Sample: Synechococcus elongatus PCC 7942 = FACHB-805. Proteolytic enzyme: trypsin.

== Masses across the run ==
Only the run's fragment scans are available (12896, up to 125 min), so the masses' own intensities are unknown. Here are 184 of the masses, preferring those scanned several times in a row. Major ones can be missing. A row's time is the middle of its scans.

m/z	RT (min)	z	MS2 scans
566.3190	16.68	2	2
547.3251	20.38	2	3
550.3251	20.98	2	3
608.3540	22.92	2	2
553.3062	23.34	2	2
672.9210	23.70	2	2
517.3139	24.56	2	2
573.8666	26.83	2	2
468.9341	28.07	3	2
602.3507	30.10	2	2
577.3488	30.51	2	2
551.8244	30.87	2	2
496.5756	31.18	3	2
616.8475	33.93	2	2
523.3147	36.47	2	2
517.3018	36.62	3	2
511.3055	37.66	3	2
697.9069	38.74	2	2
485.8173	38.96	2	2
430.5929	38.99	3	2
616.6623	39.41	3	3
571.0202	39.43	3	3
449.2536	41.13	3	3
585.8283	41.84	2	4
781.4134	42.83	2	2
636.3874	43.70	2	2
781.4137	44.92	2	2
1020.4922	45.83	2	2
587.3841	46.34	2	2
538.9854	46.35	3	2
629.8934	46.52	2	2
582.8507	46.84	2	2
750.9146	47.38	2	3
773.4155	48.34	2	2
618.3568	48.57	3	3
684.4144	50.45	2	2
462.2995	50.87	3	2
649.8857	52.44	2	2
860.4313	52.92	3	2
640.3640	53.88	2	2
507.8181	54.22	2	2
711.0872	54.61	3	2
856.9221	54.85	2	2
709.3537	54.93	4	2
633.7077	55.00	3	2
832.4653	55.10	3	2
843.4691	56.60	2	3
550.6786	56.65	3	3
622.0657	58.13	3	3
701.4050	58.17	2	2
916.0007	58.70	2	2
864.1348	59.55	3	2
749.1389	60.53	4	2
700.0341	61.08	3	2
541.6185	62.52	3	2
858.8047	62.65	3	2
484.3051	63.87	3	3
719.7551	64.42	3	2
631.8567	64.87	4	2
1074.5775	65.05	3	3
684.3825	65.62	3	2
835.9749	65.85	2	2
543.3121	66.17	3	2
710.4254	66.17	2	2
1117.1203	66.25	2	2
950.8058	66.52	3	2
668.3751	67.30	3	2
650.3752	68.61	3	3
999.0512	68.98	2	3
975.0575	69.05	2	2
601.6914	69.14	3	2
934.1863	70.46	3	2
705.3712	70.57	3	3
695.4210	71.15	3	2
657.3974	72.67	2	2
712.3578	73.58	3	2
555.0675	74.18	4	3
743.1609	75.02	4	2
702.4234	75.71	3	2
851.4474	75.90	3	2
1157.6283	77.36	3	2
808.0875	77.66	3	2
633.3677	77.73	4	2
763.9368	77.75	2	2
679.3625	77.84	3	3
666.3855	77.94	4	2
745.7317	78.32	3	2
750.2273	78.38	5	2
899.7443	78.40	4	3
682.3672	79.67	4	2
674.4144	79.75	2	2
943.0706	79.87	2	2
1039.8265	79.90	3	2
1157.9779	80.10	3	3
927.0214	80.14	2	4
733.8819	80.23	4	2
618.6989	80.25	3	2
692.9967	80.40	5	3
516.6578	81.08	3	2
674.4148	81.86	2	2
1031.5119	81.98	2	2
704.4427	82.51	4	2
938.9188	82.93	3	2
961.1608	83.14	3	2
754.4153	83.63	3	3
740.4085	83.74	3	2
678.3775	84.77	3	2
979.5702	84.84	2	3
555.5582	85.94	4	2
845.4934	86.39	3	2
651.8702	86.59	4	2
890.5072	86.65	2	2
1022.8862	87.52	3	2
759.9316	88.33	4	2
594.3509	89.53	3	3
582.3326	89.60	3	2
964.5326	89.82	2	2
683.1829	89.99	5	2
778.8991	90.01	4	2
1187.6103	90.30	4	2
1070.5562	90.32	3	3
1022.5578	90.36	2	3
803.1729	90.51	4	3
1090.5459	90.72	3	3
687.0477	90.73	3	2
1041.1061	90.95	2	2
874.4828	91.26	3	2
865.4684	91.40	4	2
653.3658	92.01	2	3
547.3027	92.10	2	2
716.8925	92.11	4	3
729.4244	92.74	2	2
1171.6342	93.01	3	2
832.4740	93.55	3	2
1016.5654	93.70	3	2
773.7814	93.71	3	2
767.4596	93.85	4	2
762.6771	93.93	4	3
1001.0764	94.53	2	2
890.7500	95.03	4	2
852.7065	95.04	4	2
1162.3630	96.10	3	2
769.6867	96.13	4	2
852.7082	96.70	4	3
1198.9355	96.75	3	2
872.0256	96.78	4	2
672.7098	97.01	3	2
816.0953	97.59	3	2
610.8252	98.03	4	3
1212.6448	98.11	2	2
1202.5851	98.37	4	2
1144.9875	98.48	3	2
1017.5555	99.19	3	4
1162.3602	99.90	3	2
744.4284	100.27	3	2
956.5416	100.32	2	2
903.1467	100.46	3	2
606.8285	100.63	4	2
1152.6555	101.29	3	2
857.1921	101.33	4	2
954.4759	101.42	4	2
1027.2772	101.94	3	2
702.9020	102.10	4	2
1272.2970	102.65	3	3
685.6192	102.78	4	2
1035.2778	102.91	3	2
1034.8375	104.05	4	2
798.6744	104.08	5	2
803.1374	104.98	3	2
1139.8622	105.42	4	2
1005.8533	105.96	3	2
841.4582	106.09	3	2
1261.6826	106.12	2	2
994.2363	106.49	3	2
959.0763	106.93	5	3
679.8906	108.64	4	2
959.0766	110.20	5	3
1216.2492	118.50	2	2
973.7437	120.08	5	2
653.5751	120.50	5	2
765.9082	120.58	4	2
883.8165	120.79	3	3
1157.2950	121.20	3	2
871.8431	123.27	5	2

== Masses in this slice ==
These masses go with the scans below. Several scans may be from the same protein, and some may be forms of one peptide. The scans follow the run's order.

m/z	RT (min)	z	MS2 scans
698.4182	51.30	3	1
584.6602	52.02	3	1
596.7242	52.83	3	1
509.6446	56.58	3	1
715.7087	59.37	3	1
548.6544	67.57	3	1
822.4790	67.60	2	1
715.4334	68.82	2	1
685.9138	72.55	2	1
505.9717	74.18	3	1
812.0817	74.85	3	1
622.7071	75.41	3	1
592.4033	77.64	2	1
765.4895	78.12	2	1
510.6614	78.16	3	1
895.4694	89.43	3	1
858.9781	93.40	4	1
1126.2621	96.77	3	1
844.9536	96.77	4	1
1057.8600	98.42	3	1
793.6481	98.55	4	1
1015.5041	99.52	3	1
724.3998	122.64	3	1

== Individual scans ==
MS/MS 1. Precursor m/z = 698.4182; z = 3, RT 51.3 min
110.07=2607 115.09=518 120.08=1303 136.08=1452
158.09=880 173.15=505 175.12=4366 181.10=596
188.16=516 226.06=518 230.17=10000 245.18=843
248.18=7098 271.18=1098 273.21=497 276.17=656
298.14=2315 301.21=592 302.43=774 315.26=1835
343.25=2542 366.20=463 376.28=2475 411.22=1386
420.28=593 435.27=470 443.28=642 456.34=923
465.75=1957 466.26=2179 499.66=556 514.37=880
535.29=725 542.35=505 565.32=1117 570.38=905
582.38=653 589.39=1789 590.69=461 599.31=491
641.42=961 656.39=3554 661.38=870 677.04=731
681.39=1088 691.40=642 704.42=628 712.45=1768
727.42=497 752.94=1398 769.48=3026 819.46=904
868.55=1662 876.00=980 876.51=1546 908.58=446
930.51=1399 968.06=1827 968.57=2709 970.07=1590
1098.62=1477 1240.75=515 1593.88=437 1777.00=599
Rank 1: [+229.1629]-ILNAAPVVRPEDNVK[+229.1629], probability 99%
From: Uncharacterized protein (Synpcc7942_1914, Q31LX5)
Ions assigned:
ion	m/z
y1	376.28
y3	589.39
y4	704.42
y6	930.51
y6^2+	465.75
y10^2+	691.40
y13^2+	819.46
y14^2+	876.00
b1	343.25
b2	456.34
b3	570.38
b4	641.42
b5	712.45
b7	908.58
b9^2+	582.38
b12^2+	752.94
y7-NH3^2+	535.29
a1	315.26
whole tag	230.17
y6^2+ isotope	466.26
y14^2+ isotope	876.51

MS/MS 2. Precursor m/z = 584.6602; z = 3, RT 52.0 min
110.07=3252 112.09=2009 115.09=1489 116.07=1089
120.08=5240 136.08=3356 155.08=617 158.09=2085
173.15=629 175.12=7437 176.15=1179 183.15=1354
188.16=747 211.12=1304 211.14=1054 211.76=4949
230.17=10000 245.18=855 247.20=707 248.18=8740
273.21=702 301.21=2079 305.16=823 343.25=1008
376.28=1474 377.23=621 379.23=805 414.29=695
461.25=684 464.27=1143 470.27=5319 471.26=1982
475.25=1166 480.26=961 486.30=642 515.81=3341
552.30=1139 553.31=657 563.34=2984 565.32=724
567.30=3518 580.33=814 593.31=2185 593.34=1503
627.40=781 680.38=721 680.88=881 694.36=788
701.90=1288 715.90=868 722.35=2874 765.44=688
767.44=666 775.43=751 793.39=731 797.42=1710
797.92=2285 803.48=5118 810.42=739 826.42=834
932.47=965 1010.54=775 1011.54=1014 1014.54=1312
Rank 1: [+229.1629]-AYEEARPIISAFR, probability 99%
From: Chromophore lyase CpcS/CpeS (cpcS, Q31P22)
Ions assigned:
ion	m/z
y1	175.12
y4	480.26
y5	593.34
y7	803.48
y9^2+	515.81
b1	301.21
b2	464.27
b3	593.31
b4	722.35
b5	793.39
b6^2+	475.25
b10^2+	680.38
b11^2+	715.90
y1-NH3	158.09
y2-NH3	305.16
b6-NH3	932.47
a1	273.21
a3	565.32
a4	694.36
immonium R-NH3	112.09
immonium F	120.08
immonium Y	136.08
whole tag	230.17
b10^2+ isotope	680.88

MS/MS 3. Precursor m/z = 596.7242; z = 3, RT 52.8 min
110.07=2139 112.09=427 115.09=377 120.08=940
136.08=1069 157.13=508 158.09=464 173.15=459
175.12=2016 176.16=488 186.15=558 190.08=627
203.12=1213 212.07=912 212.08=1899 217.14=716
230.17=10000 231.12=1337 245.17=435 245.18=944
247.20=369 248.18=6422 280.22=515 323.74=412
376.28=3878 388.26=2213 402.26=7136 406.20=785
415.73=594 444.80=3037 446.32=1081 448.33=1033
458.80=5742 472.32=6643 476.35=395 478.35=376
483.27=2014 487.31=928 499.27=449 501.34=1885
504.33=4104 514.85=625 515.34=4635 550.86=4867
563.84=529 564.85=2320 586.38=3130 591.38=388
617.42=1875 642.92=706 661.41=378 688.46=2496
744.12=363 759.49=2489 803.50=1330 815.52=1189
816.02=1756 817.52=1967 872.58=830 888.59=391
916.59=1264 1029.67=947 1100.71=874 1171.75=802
Rank 1: [+229.1629]-K[+229.1629]SELIAAIQK[+229.1629], probability 99%
From: Rho termination factor-like N-terminal domain-containing protein (Synpcc7942_0971, Q31PL8)
Ions assigned:
ion	m/z
y1	376.28
y2	504.33
y3	617.42
y4	688.46
y5	759.49
y6	872.58
b3	803.50
b3^2+	402.26
b4	916.59
b4^2+	458.80
b5	1029.67
b5^2+	515.34
b6	1100.71
b6^2+	550.86
b7	1171.75
b7^2+	586.38
b8^2+	642.92
y2-NH3	487.31
a4	888.59
whole tag	230.17

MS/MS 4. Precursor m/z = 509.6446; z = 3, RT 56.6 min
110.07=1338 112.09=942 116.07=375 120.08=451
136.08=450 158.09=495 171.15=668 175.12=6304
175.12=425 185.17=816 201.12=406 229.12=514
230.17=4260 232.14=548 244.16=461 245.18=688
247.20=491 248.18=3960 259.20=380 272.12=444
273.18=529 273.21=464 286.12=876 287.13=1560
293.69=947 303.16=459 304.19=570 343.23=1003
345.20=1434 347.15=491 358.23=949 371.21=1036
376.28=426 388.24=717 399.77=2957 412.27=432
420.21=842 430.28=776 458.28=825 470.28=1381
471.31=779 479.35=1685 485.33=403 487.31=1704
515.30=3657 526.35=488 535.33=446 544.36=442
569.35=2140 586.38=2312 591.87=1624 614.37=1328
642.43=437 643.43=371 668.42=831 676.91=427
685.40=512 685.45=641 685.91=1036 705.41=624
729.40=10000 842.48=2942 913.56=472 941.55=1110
Rank 1: [+229.1629]-DLGVDLVVVGRR, probability 99%
From: Universal stress protein (Synpcc7942_1302, Q31NN7)
Ions assigned:
ion	m/z
y1	175.12
y3	388.24
y4	487.31
y4^2+	244.16
y5	586.38
y5^2+	293.69
y6	685.45
y6^2+	343.23
y7^2+	399.77
y8	913.56
y10^2+	535.33
y11^2+	591.87
b1	345.20
b2	458.28
b3	515.30
b4	614.37
b5	729.40
b6	842.48
b7	941.55
b11^2+	676.91
y1-NH3	158.09
y3-NH3	371.21
y4-NH3	470.28
y5-NH3	569.35
y6-NH3	668.42
DL-CO internal	201.12
DL internal	229.12
GVD internal	272.12
VVGR internal	412.27
immonium R-NH3	112.09
whole tag	230.17

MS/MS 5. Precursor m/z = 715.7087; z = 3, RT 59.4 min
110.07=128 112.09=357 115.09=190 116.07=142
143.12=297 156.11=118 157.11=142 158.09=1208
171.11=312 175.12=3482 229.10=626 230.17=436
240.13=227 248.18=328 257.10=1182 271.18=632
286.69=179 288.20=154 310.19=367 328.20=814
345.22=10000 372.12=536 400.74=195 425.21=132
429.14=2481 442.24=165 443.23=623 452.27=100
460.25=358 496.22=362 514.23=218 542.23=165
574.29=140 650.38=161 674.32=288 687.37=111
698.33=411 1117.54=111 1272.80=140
Rank 1: [+229.1629]-SPC[+57.0215]IVDTDIDLDVAARR, probability 90%
From: Aldehyde dehydrogenase (Synpcc7942_0489, Q31QZ8)
Ions assigned:
ion	m/z
y1	175.12
y5^2+	286.69
y7^2+	400.74
b3	574.29
b4	687.37
b8	1117.54
y1-H2O	157.11
y1-NH3	158.09
immonium R-NH3	112.09
whole tag	230.17

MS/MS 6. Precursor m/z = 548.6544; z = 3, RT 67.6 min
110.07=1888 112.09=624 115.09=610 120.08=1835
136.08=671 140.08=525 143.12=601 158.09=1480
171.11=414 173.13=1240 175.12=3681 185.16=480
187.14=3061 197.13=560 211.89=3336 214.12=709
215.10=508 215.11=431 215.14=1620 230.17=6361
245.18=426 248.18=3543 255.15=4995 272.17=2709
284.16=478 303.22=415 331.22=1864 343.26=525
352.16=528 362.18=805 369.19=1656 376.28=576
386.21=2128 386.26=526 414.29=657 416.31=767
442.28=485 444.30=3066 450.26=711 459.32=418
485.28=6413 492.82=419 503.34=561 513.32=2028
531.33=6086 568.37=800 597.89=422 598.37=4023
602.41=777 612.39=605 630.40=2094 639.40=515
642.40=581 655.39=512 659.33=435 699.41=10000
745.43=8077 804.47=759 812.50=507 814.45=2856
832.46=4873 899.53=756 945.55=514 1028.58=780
Rank 1: [+229.1629]-TISVDSITLVNPR, probability 99%
From: Chromophore lyase CpcS/CpeS (cpcS, Q31P22)
Ions assigned:
ion	m/z
y1	175.12
y2	272.17
y3	386.21
y4	485.28
y5	598.37
y6	699.41
y7	812.50
y8	899.53
b1	331.22
b2	444.30
b3	531.33
b4	630.40
b5	745.43
b6	832.46
b7	945.55
y1-NH3	158.09
y2-NH3	255.15
y3-NH3	369.19
b3-H2O	513.32
b4-H2O	612.39
b6-H2O	814.45
b8-H2O	1028.58
a1	303.22
a2	416.31
a3	503.34
a4	602.41
a6	804.47
IT-CO internal	187.14
IT-H2O internal	197.13
VN internal	214.12
VD internal	215.10
IT internal	215.14
immonium R-NH3	112.09
whole tag	230.17

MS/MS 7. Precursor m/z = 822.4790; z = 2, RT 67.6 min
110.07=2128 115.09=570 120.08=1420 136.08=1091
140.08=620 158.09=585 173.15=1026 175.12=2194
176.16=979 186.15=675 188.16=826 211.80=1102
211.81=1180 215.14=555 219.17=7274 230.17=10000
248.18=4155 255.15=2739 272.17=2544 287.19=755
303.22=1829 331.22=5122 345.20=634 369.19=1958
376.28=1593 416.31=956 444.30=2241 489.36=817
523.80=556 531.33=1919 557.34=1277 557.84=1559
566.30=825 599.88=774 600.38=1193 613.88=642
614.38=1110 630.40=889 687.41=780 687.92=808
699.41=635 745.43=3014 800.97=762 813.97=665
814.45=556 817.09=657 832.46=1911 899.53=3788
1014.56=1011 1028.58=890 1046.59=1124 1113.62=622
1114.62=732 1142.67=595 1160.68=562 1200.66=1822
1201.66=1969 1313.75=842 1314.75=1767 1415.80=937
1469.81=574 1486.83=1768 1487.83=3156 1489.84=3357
Same neutral mass as scan 6, at another charge and at about the same time. Recurring here: scan 6's b3, b4, b5, b6, y1, y2, y6 and y8.
Rank 1: [+229.1629]-TISVDSITLVNPR, probability 99%
From: Chromophore lyase CpcS/CpeS (cpcS, Q31P22)
Ions assigned:
ion	m/z
y1	175.12
y2	272.17
y6	699.41
y8	899.53
y9	1014.56
y10	1113.62
y11	1200.66
y12	1313.75
b1	331.22
b2	444.30
b3	531.33
b4	630.40
b5	745.43
b6	832.46
b8	1046.59
y1-NH3	158.09
y2-NH3	255.15
y3-NH3	369.19
b6-H2O	814.45
b8-H2O	1028.58
a1	303.22
a2	416.31
parent-NH3^2+	813.97
whole tag	230.17
y10 isotope	1114.62
y11 isotope	1201.66

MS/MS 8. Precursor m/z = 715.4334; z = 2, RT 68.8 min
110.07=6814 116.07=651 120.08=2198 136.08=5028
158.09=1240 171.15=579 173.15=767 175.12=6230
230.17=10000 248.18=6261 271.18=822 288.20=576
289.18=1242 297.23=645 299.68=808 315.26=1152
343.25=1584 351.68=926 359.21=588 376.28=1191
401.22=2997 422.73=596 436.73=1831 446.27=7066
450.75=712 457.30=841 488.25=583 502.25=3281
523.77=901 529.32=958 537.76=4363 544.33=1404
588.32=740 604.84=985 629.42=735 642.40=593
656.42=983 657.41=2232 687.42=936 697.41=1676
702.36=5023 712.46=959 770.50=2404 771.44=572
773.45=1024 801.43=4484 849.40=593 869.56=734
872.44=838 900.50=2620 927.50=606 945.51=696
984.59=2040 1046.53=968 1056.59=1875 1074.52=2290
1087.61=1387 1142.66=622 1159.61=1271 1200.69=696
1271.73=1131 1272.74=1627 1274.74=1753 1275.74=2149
Rank 1: [+229.1629]-LNSLLVDGTIR, probability 99%
From: Aldehyde dehydrogenase (Synpcc7942_0489, Q31QZ8)
Ions assigned:
ion	m/z
y1	175.12
y2	288.20
y4	446.27
y7	773.45
y10	1087.61
b1	343.25
b2	457.30
b3	544.33
b4	657.41
b5	770.50
b6	869.56
b7	984.59
b9	1142.66
y1-NH3	158.09
y2-NH3	271.18
a1	315.26
a4	629.42
whole tag	230.17

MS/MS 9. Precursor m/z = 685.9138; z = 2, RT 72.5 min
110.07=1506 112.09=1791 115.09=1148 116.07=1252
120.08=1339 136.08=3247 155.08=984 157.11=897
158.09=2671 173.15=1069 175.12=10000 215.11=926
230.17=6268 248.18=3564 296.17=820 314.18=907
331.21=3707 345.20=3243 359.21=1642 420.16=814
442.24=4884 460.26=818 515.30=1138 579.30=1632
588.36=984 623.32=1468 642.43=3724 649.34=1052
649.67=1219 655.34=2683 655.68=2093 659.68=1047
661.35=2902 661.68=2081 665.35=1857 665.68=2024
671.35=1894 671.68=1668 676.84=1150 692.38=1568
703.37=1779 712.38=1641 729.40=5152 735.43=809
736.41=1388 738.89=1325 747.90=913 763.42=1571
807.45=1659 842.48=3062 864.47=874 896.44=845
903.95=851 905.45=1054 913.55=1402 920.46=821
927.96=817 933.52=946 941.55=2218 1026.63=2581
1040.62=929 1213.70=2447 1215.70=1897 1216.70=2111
Compared with scan 4, this peptide measures about 156.10 Da lighter. Recurring here: scan 4's b1, b3, b5, b6, b7 and y1. Shifted by that mass: that scan's y4 to 331.21 (y3 here).
Rank 1: [+229.1629]-DLGVDLVVVGR, probability 99%
From: Universal stress protein (Synpcc7942_1302, Q31NN7)
Ions assigned:
ion	m/z
y1	175.12
y3	331.21
y6	642.43
y9	913.55
y10	1026.63
b1	345.20
b3	515.30
b5	729.40
b6	842.48
b7	941.55
b8	1040.62
y1-H2O	157.11
y1-NH3	158.09
y2-NH3	215.11
y3-NH3	314.18
immonium R-NH3	112.09
whole tag	230.17

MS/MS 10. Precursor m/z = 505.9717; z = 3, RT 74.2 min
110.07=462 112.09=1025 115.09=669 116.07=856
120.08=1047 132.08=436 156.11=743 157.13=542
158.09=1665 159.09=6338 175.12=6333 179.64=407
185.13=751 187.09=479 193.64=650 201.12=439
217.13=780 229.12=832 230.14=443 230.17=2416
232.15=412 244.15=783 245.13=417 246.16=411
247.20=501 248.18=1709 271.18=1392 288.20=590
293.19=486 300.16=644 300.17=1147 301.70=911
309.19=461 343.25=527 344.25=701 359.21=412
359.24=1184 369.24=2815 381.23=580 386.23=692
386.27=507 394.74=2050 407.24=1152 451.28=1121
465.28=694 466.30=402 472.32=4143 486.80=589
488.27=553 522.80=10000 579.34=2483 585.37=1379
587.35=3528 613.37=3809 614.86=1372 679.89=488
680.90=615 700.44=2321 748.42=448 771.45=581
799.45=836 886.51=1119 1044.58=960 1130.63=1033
Rank 1: [+229.1629]-RPFWLDLALR, probability 99%
From: Aldehyde dehydrogenase (Synpcc7942_0489, Q31QZ8)
Ions assigned:
ion	m/z
y1	175.12
y2	288.20
y3	359.24
y4	472.32
y5	587.35
y6	700.44
y7	886.51
y9	1130.63
b1	386.27
b1^2+	193.64
b5^2+	465.28
b6	1044.58
b6^2+	522.80
b7^2+	579.34
b8^2+	614.86
y1-NH3	158.09
y2-NH3	271.18
b2-NH3	466.30
b3-NH3	613.37
b4-NH3	799.45
LA-CO internal	157.13
LA internal	185.13
LD-CO internal	201.12
PF-CO internal	217.13
LD internal	229.12
PF internal	245.13
DLA internal	300.16
WL internal	300.17
immonium R-NH3	112.09
immonium F	120.08
immonium W	159.09
whole tag	230.17

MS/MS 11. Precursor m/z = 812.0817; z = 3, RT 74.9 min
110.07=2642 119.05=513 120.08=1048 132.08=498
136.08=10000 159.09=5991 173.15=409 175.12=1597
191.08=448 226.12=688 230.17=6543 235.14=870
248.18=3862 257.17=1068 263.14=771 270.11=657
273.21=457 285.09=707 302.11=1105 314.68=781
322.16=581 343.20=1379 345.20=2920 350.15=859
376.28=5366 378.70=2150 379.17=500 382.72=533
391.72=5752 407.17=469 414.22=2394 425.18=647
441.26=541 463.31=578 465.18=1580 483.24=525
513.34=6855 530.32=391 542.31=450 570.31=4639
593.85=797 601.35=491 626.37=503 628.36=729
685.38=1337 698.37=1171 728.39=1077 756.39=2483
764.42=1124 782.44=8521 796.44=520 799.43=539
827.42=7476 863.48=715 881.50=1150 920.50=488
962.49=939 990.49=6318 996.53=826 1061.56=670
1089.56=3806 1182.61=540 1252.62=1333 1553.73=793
Rank 1: [+229.1629]-DPQWAYVYWDVPGDHK[+229.1629], probability 99%
From: Rho termination factor-like N-terminal domain-containing protein (Synpcc7942_0971, Q31PL8)
Ions assigned:
ion	m/z
y1	376.28
y2	513.34
y2^2+	257.17
y3	628.36
y3^2+	314.68
y4	685.38
y4^2+	343.20
y5	782.44
y5^2+	391.72
y6	881.50
y6^2+	441.26
y7	996.53
y8	1182.61
b1	345.20
b3	570.31
b4	756.39
b5	827.42
b6	990.49
b7	1089.56
b8	1252.62
b10	1553.73
y5-H2O	764.42
y5-H2O^2+	382.72
a3	542.31
a4	728.39
a5	799.43
a6	962.49
a7	1061.56
PQ internal	226.12
YV-CO internal	235.14
YV internal	263.14
PGD internal	270.11
WD internal	302.11
YW-CO internal	322.16
YW internal	350.15
PGDH internal	407.17
YWD internal	465.18
PQWA internal	483.24
immonium H	110.07
immonium Y	136.08
immonium W	159.09
whole tag	230.17

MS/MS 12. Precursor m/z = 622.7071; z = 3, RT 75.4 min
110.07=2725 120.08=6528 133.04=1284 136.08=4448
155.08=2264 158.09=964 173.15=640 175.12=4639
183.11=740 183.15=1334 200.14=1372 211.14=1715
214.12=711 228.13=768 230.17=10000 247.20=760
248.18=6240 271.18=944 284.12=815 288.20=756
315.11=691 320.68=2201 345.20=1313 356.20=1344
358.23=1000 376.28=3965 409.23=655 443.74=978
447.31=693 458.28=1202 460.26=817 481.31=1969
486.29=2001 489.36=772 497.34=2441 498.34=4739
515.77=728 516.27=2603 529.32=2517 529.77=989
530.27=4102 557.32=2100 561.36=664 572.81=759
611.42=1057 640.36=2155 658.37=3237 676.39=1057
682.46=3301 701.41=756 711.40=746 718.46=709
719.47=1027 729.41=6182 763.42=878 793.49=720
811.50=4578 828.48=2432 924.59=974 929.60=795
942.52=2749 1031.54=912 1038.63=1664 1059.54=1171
Rank 1: [+229.1629]-QQATAVNIEAIPLLR, probability 99%
From: Universal stress protein (Synpcc7942_1302, Q31NN7)
Ions assigned:
ion	m/z
y1	175.12
y2	288.20
y4	498.34
y5	611.42
y6	682.46
y7	811.50
y8	924.59
y9	1038.63
b1	358.23
b2	486.29
b3	557.32
b4	658.37
b5	729.41
b6	828.48
b7	942.52
y1-NH3	158.09
y2-NH3	271.18
y4-NH3	481.31
y7-H2O	793.49
b4-H2O	640.36
b5-H2O	711.40
a5	701.41
whole tag	230.17

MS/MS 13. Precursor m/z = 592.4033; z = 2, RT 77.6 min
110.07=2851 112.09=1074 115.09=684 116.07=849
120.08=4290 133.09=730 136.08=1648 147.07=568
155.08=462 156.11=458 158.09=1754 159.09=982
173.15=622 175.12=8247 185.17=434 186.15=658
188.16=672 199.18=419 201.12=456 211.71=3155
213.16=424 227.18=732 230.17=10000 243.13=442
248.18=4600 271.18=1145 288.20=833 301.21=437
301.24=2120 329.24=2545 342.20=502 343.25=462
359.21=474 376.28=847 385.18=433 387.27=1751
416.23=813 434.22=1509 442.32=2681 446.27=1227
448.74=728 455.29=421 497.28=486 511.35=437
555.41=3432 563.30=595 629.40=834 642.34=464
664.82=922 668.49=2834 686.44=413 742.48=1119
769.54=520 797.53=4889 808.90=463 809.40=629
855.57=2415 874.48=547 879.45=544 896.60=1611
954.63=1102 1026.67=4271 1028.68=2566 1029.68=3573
Rank 1: [+229.1629]-VLLIEVIR, probability 99%
From: AAA domain-containing protein (Synpcc7942_2392, Q31KJ7)
Ions assigned:
ion	m/z
y1	175.12
y2	288.20
y3	387.27
y5	629.40
y6	742.48
y7	855.57
b1	329.24
b2	442.32
b3	555.41
b4	668.49
b5	797.53
b6	896.60
y1-NH3	158.09
y2-NH3	271.18
a1	301.24
a5	769.54
IEV internal	342.20
LIEV internal	455.29
immonium R-NH3	112.09
whole tag	230.17

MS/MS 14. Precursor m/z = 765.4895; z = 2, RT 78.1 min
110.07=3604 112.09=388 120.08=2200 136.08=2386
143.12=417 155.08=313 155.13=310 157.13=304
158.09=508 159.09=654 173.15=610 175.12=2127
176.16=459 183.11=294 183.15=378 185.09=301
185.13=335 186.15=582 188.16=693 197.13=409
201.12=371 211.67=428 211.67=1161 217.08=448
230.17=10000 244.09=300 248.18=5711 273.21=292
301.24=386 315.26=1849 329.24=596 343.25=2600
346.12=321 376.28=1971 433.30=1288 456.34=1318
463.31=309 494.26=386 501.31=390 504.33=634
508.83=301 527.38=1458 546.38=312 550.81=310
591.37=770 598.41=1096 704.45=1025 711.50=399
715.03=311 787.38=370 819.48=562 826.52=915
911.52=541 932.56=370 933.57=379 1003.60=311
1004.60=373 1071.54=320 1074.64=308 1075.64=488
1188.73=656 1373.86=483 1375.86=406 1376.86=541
Rank 1: [+229.1629]-ILAAIDLSAGK[+229.1629], probability 99%
From: Universal stress protein (Synpcc7942_1302, Q31NN7)
Ions assigned:
ion	m/z
y1	376.28
y2	433.30
y3	504.33
y4	591.37
y5	704.45
y6	819.48
y7	932.56
y8	1003.60
y9	1074.64
b1	343.25
b2	456.34
b3	527.38
b4	598.41
b5	711.50
b6	826.52
a1	315.26
whole tag	230.17
y7 isotope	933.57
y8 isotope	1004.60

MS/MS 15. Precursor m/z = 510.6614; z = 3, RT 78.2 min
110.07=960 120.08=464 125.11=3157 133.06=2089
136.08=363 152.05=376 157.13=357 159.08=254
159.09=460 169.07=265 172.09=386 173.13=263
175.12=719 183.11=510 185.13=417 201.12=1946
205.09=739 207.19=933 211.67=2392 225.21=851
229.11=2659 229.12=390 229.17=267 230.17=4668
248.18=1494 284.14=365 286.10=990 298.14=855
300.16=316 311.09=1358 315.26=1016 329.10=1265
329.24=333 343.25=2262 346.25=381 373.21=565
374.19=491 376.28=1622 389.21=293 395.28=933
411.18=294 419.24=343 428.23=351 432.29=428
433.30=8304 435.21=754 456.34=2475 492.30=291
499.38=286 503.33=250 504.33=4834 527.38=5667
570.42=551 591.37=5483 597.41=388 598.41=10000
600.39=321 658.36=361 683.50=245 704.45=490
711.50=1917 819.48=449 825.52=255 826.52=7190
The same neutral mass as scan 14, in a different charge state and at about the same time. Shared peaks include scan 14's b5, b6, y1, y2, y3, y4, y5 and y6.
Rank 1: [+229.1629]-ILAAIDLSAGK[+229.1629], probability 99%
From: Universal stress protein (Synpcc7942_1302, Q31NN7)
Ions assigned:
ion	m/z
y1	376.28
y2	433.30
y3	504.33
y4	591.37
y5	704.45
y6	819.48
b1	343.25
b2	456.34
b3	527.38
b4	598.41
b5	711.50
b6	826.52
a1	315.26
a3	499.38
a4	570.42
a5	683.50
LA-CO internal	157.13
SA internal	159.08
LS-CO internal	173.13
LS-H2O internal	183.11
LA internal	185.13
LS internal	201.12
ID internal	229.12
AID internal	300.16
whole tag	230.17

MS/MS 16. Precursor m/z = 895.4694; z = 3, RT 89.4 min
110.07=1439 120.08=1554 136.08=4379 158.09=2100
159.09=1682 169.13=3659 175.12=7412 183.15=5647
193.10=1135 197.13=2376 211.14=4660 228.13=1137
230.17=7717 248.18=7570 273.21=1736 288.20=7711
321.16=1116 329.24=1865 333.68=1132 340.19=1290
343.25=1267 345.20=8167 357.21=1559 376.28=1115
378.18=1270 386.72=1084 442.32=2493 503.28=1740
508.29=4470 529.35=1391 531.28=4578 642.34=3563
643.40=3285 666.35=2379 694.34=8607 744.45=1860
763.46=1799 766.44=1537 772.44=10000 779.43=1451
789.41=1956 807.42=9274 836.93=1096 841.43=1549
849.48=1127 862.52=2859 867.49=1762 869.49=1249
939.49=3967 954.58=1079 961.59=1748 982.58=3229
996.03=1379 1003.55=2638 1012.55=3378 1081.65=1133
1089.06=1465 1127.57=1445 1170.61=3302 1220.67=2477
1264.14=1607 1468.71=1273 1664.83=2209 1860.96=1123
Rank 1: [+229.1629]-DWYLPVPVSDRDYLVEIGYR, probability 99%
From: Rho termination factor-like N-terminal domain-containing protein (Synpcc7942_0971, Q31PL8)
Ions assigned:
ion	m/z
y1	175.12
y4	508.29
y7	849.48
y8	1012.55
y9	1127.57
y10^2+	642.34
y14^2+	841.43
y16^2+	939.49
y17^2+	996.03
y19^2+	1170.61
b1	345.20
b2	531.28
b3	694.34
b4	807.42
b6	1003.55
b12^2+	836.93
b16^2+	1089.06
y1-NH3	158.09
y2-NH3	321.16
y3-NH3	378.18
y12-NH3	1468.71
y14-NH3	1664.83
y16-NH3	1860.96
b4-H2O	789.41
a2	503.28
a3	666.35
a4	779.43
PV-CO internal	169.13
LP-CO internal	183.15
PV internal	197.13
LP internal	211.14
immonium Y	136.08
immonium W	159.09
whole tag	230.17

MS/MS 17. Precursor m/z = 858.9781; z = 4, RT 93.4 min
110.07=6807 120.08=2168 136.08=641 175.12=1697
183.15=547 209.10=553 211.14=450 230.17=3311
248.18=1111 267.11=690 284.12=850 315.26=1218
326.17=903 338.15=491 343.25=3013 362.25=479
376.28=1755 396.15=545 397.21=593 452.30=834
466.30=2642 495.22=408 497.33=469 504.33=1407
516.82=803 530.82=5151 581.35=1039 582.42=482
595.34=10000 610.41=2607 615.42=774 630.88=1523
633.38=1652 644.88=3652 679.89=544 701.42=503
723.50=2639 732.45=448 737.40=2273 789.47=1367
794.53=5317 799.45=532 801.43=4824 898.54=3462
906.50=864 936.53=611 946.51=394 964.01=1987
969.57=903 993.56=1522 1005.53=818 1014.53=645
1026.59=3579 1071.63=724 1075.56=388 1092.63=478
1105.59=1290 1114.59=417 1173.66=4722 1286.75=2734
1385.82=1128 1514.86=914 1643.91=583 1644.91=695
Rank 1: [+229.1629]-ILNYVRPASDDQPLDTLSLVGFGVEQK[+229.1629], probability 99%
From: Chromophore lyase CpcS/CpeS (cpcS, Q31P22)
Ions assigned:
ion	m/z
y1	376.28
y2	504.33
y3	633.38
y4	732.45
y5	789.47
y6	936.53
y7	993.56
y8	1092.63
b1	343.25
b10^2+	679.89
b11^2+	737.40
b12^2+	801.43
b14^2+	906.50
b15^2+	964.01
b16^2+	1014.53
b18^2+	1114.59
b16-H2O^2+	1005.53
b18-H2O^2+	1105.59
a1	315.26
PLD internal	326.17
immonium F	120.08
immonium Y	136.08
whole tag	230.17
Probably mixed in: [+229.1629]-LPGLIAHEEVIFGAPGEILTLR/3 at m/z 858.83, with y1 175.12, b3 497.33, b4 610.41, y5 615.42, b5 723.50, b6 794.53, y8 898.54, y9 969.57, y10 1026.59, y11 1173.66, y12 1286.75, y13 1385.82, y14 1514.86, y15 1643.91

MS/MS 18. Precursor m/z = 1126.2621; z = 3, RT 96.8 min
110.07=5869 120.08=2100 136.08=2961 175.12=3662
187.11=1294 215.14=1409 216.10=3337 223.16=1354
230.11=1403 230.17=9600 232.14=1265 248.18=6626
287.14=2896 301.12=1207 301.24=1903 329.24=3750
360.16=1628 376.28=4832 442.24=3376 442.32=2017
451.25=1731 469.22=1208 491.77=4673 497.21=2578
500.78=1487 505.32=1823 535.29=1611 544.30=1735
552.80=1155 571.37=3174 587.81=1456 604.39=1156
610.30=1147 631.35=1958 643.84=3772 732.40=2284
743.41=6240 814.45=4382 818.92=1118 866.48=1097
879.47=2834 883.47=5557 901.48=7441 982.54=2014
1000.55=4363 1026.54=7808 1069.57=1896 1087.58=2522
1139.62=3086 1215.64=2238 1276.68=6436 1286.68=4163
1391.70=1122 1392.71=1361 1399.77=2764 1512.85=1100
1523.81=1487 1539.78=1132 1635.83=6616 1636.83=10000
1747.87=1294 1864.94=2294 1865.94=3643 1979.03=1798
Rank 1: [+229.1629]-VLEGDASVSQALITQPFDHIFFTGGTAIGR, probability 99%
From: Aldehyde dehydrogenase (Synpcc7942_0489, Q31QZ8)
Ions assigned:
ion	m/z
y1	175.12
y2	232.14
y7	631.35
y8	732.40
y9	879.47
y10	1026.54
y11	1139.62
y12	1276.68
y13	1391.70
y15	1635.83
y17	1864.94
b1	329.24
b2	442.32
b3	571.37
b5	743.41
b6	814.45
b7	901.48
b8	1000.55
b9	1087.58
b10	1215.64
b11	1286.68
b12	1399.77
b13	1512.85
b7-H2O	883.47
b8-H2O	982.54
b9-H2O	1069.57
a1	301.24
SV internal	187.11
IT internal	215.14
SQ internal	216.10
TQ internal	230.11
SQA internal	287.14
PFD internal	360.16
PFDH internal	497.21
PFDHI internal	610.30
immonium H	110.07
immonium F	120.08
whole tag	230.17
y13 isotope	1392.71
y15 isotope	1636.83
y17 isotope	1865.94

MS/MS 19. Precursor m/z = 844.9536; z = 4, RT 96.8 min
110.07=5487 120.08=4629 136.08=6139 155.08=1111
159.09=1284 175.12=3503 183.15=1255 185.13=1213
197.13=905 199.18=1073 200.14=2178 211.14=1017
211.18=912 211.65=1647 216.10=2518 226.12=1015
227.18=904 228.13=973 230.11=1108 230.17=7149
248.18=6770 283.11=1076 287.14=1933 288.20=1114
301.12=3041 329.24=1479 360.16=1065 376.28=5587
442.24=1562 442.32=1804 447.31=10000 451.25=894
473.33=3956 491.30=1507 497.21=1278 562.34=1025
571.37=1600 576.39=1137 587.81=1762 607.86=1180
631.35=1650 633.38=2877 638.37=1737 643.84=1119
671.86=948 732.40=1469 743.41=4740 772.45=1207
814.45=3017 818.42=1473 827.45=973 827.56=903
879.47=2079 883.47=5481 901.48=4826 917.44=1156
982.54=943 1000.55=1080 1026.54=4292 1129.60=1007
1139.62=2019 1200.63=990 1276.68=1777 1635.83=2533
Same neutral mass as scan 18, in a different charge state and at about the same time. Shared peaks include that scan's y1, y7, y8, y9, y10, y11, y12 and y15.
Rank 1: [+229.1629]-VLEGDASVSQALITQPFDHIFFTGGTAIGR, probability 99%
From: Aldehyde dehydrogenase (Synpcc7942_0489, Q31QZ8)
Ions assigned:
ion	m/z
y1	175.12
y7	631.35
y8	732.40
y9	879.47
y10	1026.54
y11	1139.62
y12	1276.68
y15	1635.83
y15^2+	818.42
b1	329.24
b2	442.32
b3	571.37
b5	743.41
b6	814.45
b7	901.48
b8	1000.55
b7-H2O	883.47
b8-H2O	982.54
TGG internal	216.10
GTA internal	230.11
SQA internal	287.14
PFD internal	360.16
PFDH internal	497.21
immonium H	110.07
immonium F	120.08
whole tag	230.17

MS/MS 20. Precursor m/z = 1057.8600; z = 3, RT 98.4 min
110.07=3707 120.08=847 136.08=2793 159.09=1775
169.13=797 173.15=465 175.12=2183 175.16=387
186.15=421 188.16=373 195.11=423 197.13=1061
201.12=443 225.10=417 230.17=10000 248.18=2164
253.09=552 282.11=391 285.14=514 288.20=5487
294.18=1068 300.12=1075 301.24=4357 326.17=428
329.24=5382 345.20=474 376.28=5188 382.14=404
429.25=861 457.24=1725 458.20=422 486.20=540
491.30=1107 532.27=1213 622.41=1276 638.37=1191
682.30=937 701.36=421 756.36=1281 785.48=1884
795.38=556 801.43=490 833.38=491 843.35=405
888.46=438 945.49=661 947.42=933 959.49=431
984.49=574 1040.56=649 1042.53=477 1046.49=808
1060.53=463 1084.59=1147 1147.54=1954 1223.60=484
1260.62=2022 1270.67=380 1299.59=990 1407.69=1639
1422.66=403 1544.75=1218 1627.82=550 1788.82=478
Rank 1: [+229.1629]-VPPVYPSDWIEDHFITVNWDEDLR, probability 99%
From: Rho termination factor-like N-terminal domain-containing protein (Synpcc7942_0971, Q31PL8)
Ions assigned:
ion	m/z
y1	175.12
y2	288.20
y4	532.27
y6	833.38
y7	947.42
y8	1046.49
y9	1147.54
y10	1260.62
y11	1407.69
y12	1544.75
y14	1788.82
b1	329.24
b4	622.41
b5	785.48
b8	1084.59
b9	1270.67
b12	1627.82
a1	301.24
PV-CO internal	169.13
PP internal	195.11
PV internal	197.13
TV internal	201.12
DH-CO internal	225.10
DH internal	253.09
PSD-H2O internal	282.11
HF internal	285.14
PPV internal	294.18
PSD internal	300.12
EDH internal	382.14
PPVY internal	457.24
PSDW internal	486.20
immonium H	110.07
immonium F	120.08
immonium Y	136.08
immonium W	159.09
whole tag	230.17

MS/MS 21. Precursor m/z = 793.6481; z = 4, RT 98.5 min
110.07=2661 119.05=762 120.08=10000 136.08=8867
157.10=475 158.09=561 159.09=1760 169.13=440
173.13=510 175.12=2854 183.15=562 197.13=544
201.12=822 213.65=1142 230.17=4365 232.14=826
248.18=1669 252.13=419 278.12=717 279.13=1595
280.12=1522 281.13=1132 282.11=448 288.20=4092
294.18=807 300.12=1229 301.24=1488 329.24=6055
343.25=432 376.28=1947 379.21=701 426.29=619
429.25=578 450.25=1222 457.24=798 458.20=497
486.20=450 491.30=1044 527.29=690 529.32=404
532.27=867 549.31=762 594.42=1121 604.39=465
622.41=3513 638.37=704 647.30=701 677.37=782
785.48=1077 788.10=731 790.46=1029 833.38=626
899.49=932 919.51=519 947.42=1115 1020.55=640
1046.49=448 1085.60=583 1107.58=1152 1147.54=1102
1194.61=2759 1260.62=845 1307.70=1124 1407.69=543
Same neutral mass as scan 20, in a different charge state and at about the same time. Recurring here: scan 20's y2, y4, y6, y7, y8, y9, y10 and y11.
Rank 1: [+229.1629]-VPPVYPSDWIEDHFITVNWDEDLR, probability 99%
From: Rho termination factor-like N-terminal domain-containing protein (Synpcc7942_0971, Q31PL8)
Ions assigned:
ion	m/z
y1	175.12
y2	288.20
y4	532.27
y5	647.30
y6	833.38
y7	947.42
y8	1046.49
y9	1147.54
y10	1260.62
y11	1407.69
b1	329.24
b2	426.29
b4	622.41
b5	785.48
y1-NH3	158.09
a1	301.24
a4	594.42
PV-CO internal	169.13
TV-CO internal	173.13
PV internal	197.13
TV internal	201.12
PSD-H2O internal	282.11
PPV internal	294.18
PSD internal	300.12
PPVY internal	457.24
PSDW internal	486.20
immonium H	110.07
immonium F	120.08
immonium Y	136.08
immonium W	159.09
whole tag	230.17

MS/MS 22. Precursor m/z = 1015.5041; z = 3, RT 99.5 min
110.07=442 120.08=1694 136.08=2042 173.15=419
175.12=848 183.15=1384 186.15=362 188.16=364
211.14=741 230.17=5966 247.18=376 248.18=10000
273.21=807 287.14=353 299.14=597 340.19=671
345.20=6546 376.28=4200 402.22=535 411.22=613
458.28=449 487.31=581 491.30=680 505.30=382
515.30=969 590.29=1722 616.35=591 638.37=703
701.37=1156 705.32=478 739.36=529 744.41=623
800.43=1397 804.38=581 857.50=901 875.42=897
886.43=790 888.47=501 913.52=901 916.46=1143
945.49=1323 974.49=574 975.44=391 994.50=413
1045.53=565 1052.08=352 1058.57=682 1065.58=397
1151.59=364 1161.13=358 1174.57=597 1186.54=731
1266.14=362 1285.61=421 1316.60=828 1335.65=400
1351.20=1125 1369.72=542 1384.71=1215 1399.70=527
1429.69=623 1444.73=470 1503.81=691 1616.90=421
Rank 1: [+229.1629]-FQM[+15.9949]SFQDGVLDFPIEAVAVDGEQTR, probability 99%
From: Rho termination factor-like N-terminal domain-containing protein (Synpcc7942_0971, Q31PL8)
Ions assigned:
ion	m/z
y1	175.12
y5	590.29
y6	705.32
y7	804.38
y8	875.42
y9	974.49
y10	1045.53
y11	1174.57
y13	1384.71
b2	505.30
b4	739.36
b5	886.43
b8	1186.54
b9	1285.61
immonium F	120.08
whole tag	230.17

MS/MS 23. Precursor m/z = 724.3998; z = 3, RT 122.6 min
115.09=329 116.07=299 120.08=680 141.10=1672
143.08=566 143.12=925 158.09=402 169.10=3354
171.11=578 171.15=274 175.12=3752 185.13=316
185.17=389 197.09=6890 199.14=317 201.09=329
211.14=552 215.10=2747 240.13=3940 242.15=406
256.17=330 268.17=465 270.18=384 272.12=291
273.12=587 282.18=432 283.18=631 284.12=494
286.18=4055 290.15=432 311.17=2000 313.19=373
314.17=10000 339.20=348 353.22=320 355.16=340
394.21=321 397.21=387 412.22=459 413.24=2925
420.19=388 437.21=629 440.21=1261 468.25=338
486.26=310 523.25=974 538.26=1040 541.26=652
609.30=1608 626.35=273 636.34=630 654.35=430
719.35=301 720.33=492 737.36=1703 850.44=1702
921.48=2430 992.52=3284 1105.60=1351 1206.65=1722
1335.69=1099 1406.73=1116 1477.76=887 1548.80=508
Rank 1: [+42.0106]-TAVVLPAAAETLAALQATFDR, probability 99%
From: Aldehyde dehydrogenase (Synpcc7942_0489, Q31QZ8)
Ions assigned:
ion	m/z
y1	175.12
y2	290.15
y3	437.21
y4	538.26
y5	609.30
y6	737.36
y7	850.44
y8	921.48
y9	992.52
y10	1105.60
y11	1206.65
y12	1335.69
y13	1406.73
y14	1477.76
y15	1548.80
b2	215.10
b3	314.17
b4	413.24
y1-NH3	158.09
y2-NH3	273.12
y3-NH3	420.19
y6-H2O	719.35
y6-NH3	720.33
b2-H2O	197.09
a1	116.07
a3	286.18
AA-CO internal	115.09
PA-CO internal	141.10
AA internal	143.08
AV-CO internal	143.12
PA internal	169.10
AV internal	171.11
VV-CO internal	171.15
LA internal	185.13
VV internal	199.14
AE internal	201.09
LP internal	211.14
PAA internal	240.13
LQ internal	242.15
LAA internal	256.17
AVV internal	270.18
AAE internal	272.12
LPA internal	282.18
PAAA internal	311.17
ALQ internal	313.19
LPAA internal	353.22
PAAAE internal	440.21
PAAAET internal	541.26
immonium F	120.08

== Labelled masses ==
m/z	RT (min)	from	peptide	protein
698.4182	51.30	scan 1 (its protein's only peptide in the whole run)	[+229.1629]-ILNAAPVVRPEDNVK[+229.1629]	Uncharacterized protein (Q31LX5) (rests on one peptide)
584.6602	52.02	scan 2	[+229.1629]-AYEEARPIISAFR	cpcS
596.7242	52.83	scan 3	[+229.1629]-K[+229.1629]SELIAAIQK[+229.1629]	Rho termination factor-like N-terminal domain-containing protein (Q31PL8)
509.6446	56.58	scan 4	[+229.1629]-DLGVDLVVVGRR	Universal stress protein (Q31NN7)
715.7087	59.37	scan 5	[+229.1629]-SPC[+57.0215]IVDTDIDLDVAARR	Aldehyde dehydrogenase (Q31QZ8)
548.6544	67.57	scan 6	[+229.1629]-TISVDSITLVNPR	cpcS
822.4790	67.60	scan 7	[+229.1629]-TISVDSITLVNPR	cpcS
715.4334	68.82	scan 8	[+229.1629]-LNSLLVDGTIR	Aldehyde dehydrogenase (Q31QZ8)
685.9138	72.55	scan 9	[+229.1629]-DLGVDLVVVGR	Universal stress protein (Q31NN7)
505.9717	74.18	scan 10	[+229.1629]-RPFWLDLALR	Aldehyde dehydrogenase (Q31QZ8)
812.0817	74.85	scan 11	[+229.1629]-DPQWAYVYWDVPGDHK[+229.1629]	Rho termination factor-like N-terminal domain-containing protein (Q31PL8)
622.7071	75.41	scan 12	[+229.1629]-QQATAVNIEAIPLLR	Universal stress protein (Q31NN7)
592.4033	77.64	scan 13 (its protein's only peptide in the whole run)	[+229.1629]-VLLIEVIR	AAA domain-containing protein (Q31KJ7) (rests on one peptide)
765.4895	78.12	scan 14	[+229.1629]-ILAAIDLSAGK[+229.1629]	Universal stress protein (Q31NN7)
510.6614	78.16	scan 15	[+229.1629]-ILAAIDLSAGK[+229.1629]	Universal stress protein (Q31NN7)
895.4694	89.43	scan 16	[+229.1629]-DWYLPVPVSDRDYLVEIGYR	Rho termination factor-like N-terminal domain-containing protein (Q31PL8)
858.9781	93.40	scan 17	[+229.1629]-ILNYVRPASDDQPLDTLSLVGFGVEQK[+229.1629]	cpcS
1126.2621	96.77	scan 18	[+229.1629]-VLEGDASVSQALITQPFDHIFFTGGTAIGR	Aldehyde dehydrogenase (Q31QZ8)
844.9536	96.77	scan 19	[+229.1629]-VLEGDASVSQALITQPFDHIFFTGGTAIGR	Aldehyde dehydrogenase (Q31QZ8)
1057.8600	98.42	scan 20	[+229.1629]-VPPVYPSDWIEDHFITVNWDEDLR	Rho termination factor-like N-terminal domain-containing protein (Q31PL8)
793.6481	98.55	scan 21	[+229.1629]-VPPVYPSDWIEDHFITVNWDEDLR	Rho termination factor-like N-terminal domain-containing protein (Q31PL8)
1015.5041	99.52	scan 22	[+229.1629]-FQM[+15.9949]SFQDGVLDFPIEAVAVDGEQTR	Rho termination factor-like N-terminal domain-containing protein (Q31PL8)
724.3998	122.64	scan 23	[+42.0106]-TAVVLPAAAETLAALQATFDR	Aldehyde dehydrogenase (Q31QZ8)

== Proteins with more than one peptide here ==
- Scans 2, 6, 7 and 17: 3 peptides of Chromophore lyase CpcS/CpeS (cpcS, Q31P22). These scans cover residues 110-122, 139-151 and 157-183 of its 185 residues.
- Scans 3, 11, 16, 20, 21 and 22: 5 peptides of Rho termination factor-like N-terminal domain-containing protein (Synpcc7942_0971, Q31PL8). These scans cover residues 69-78, 142-157, 199-218, 235-258 and 401-425 of its 452 residues.
- Scans 4, 9, 12, 14 and 15: 4 peptides of Universal stress protein (Synpcc7942_1302, Q31NN7). These scans cover residues 6-16, 87-101 and 115-126 of its 158 residues.
- Scans 5, 8, 10, 18, 19 and 23: 5 peptides of Aldehyde dehydrogenase (Synpcc7942_0489, Q31QZ8). These scans cover residues 2-22, 170-199, 220-236, 299-309 and 436-445 of its 459 residues.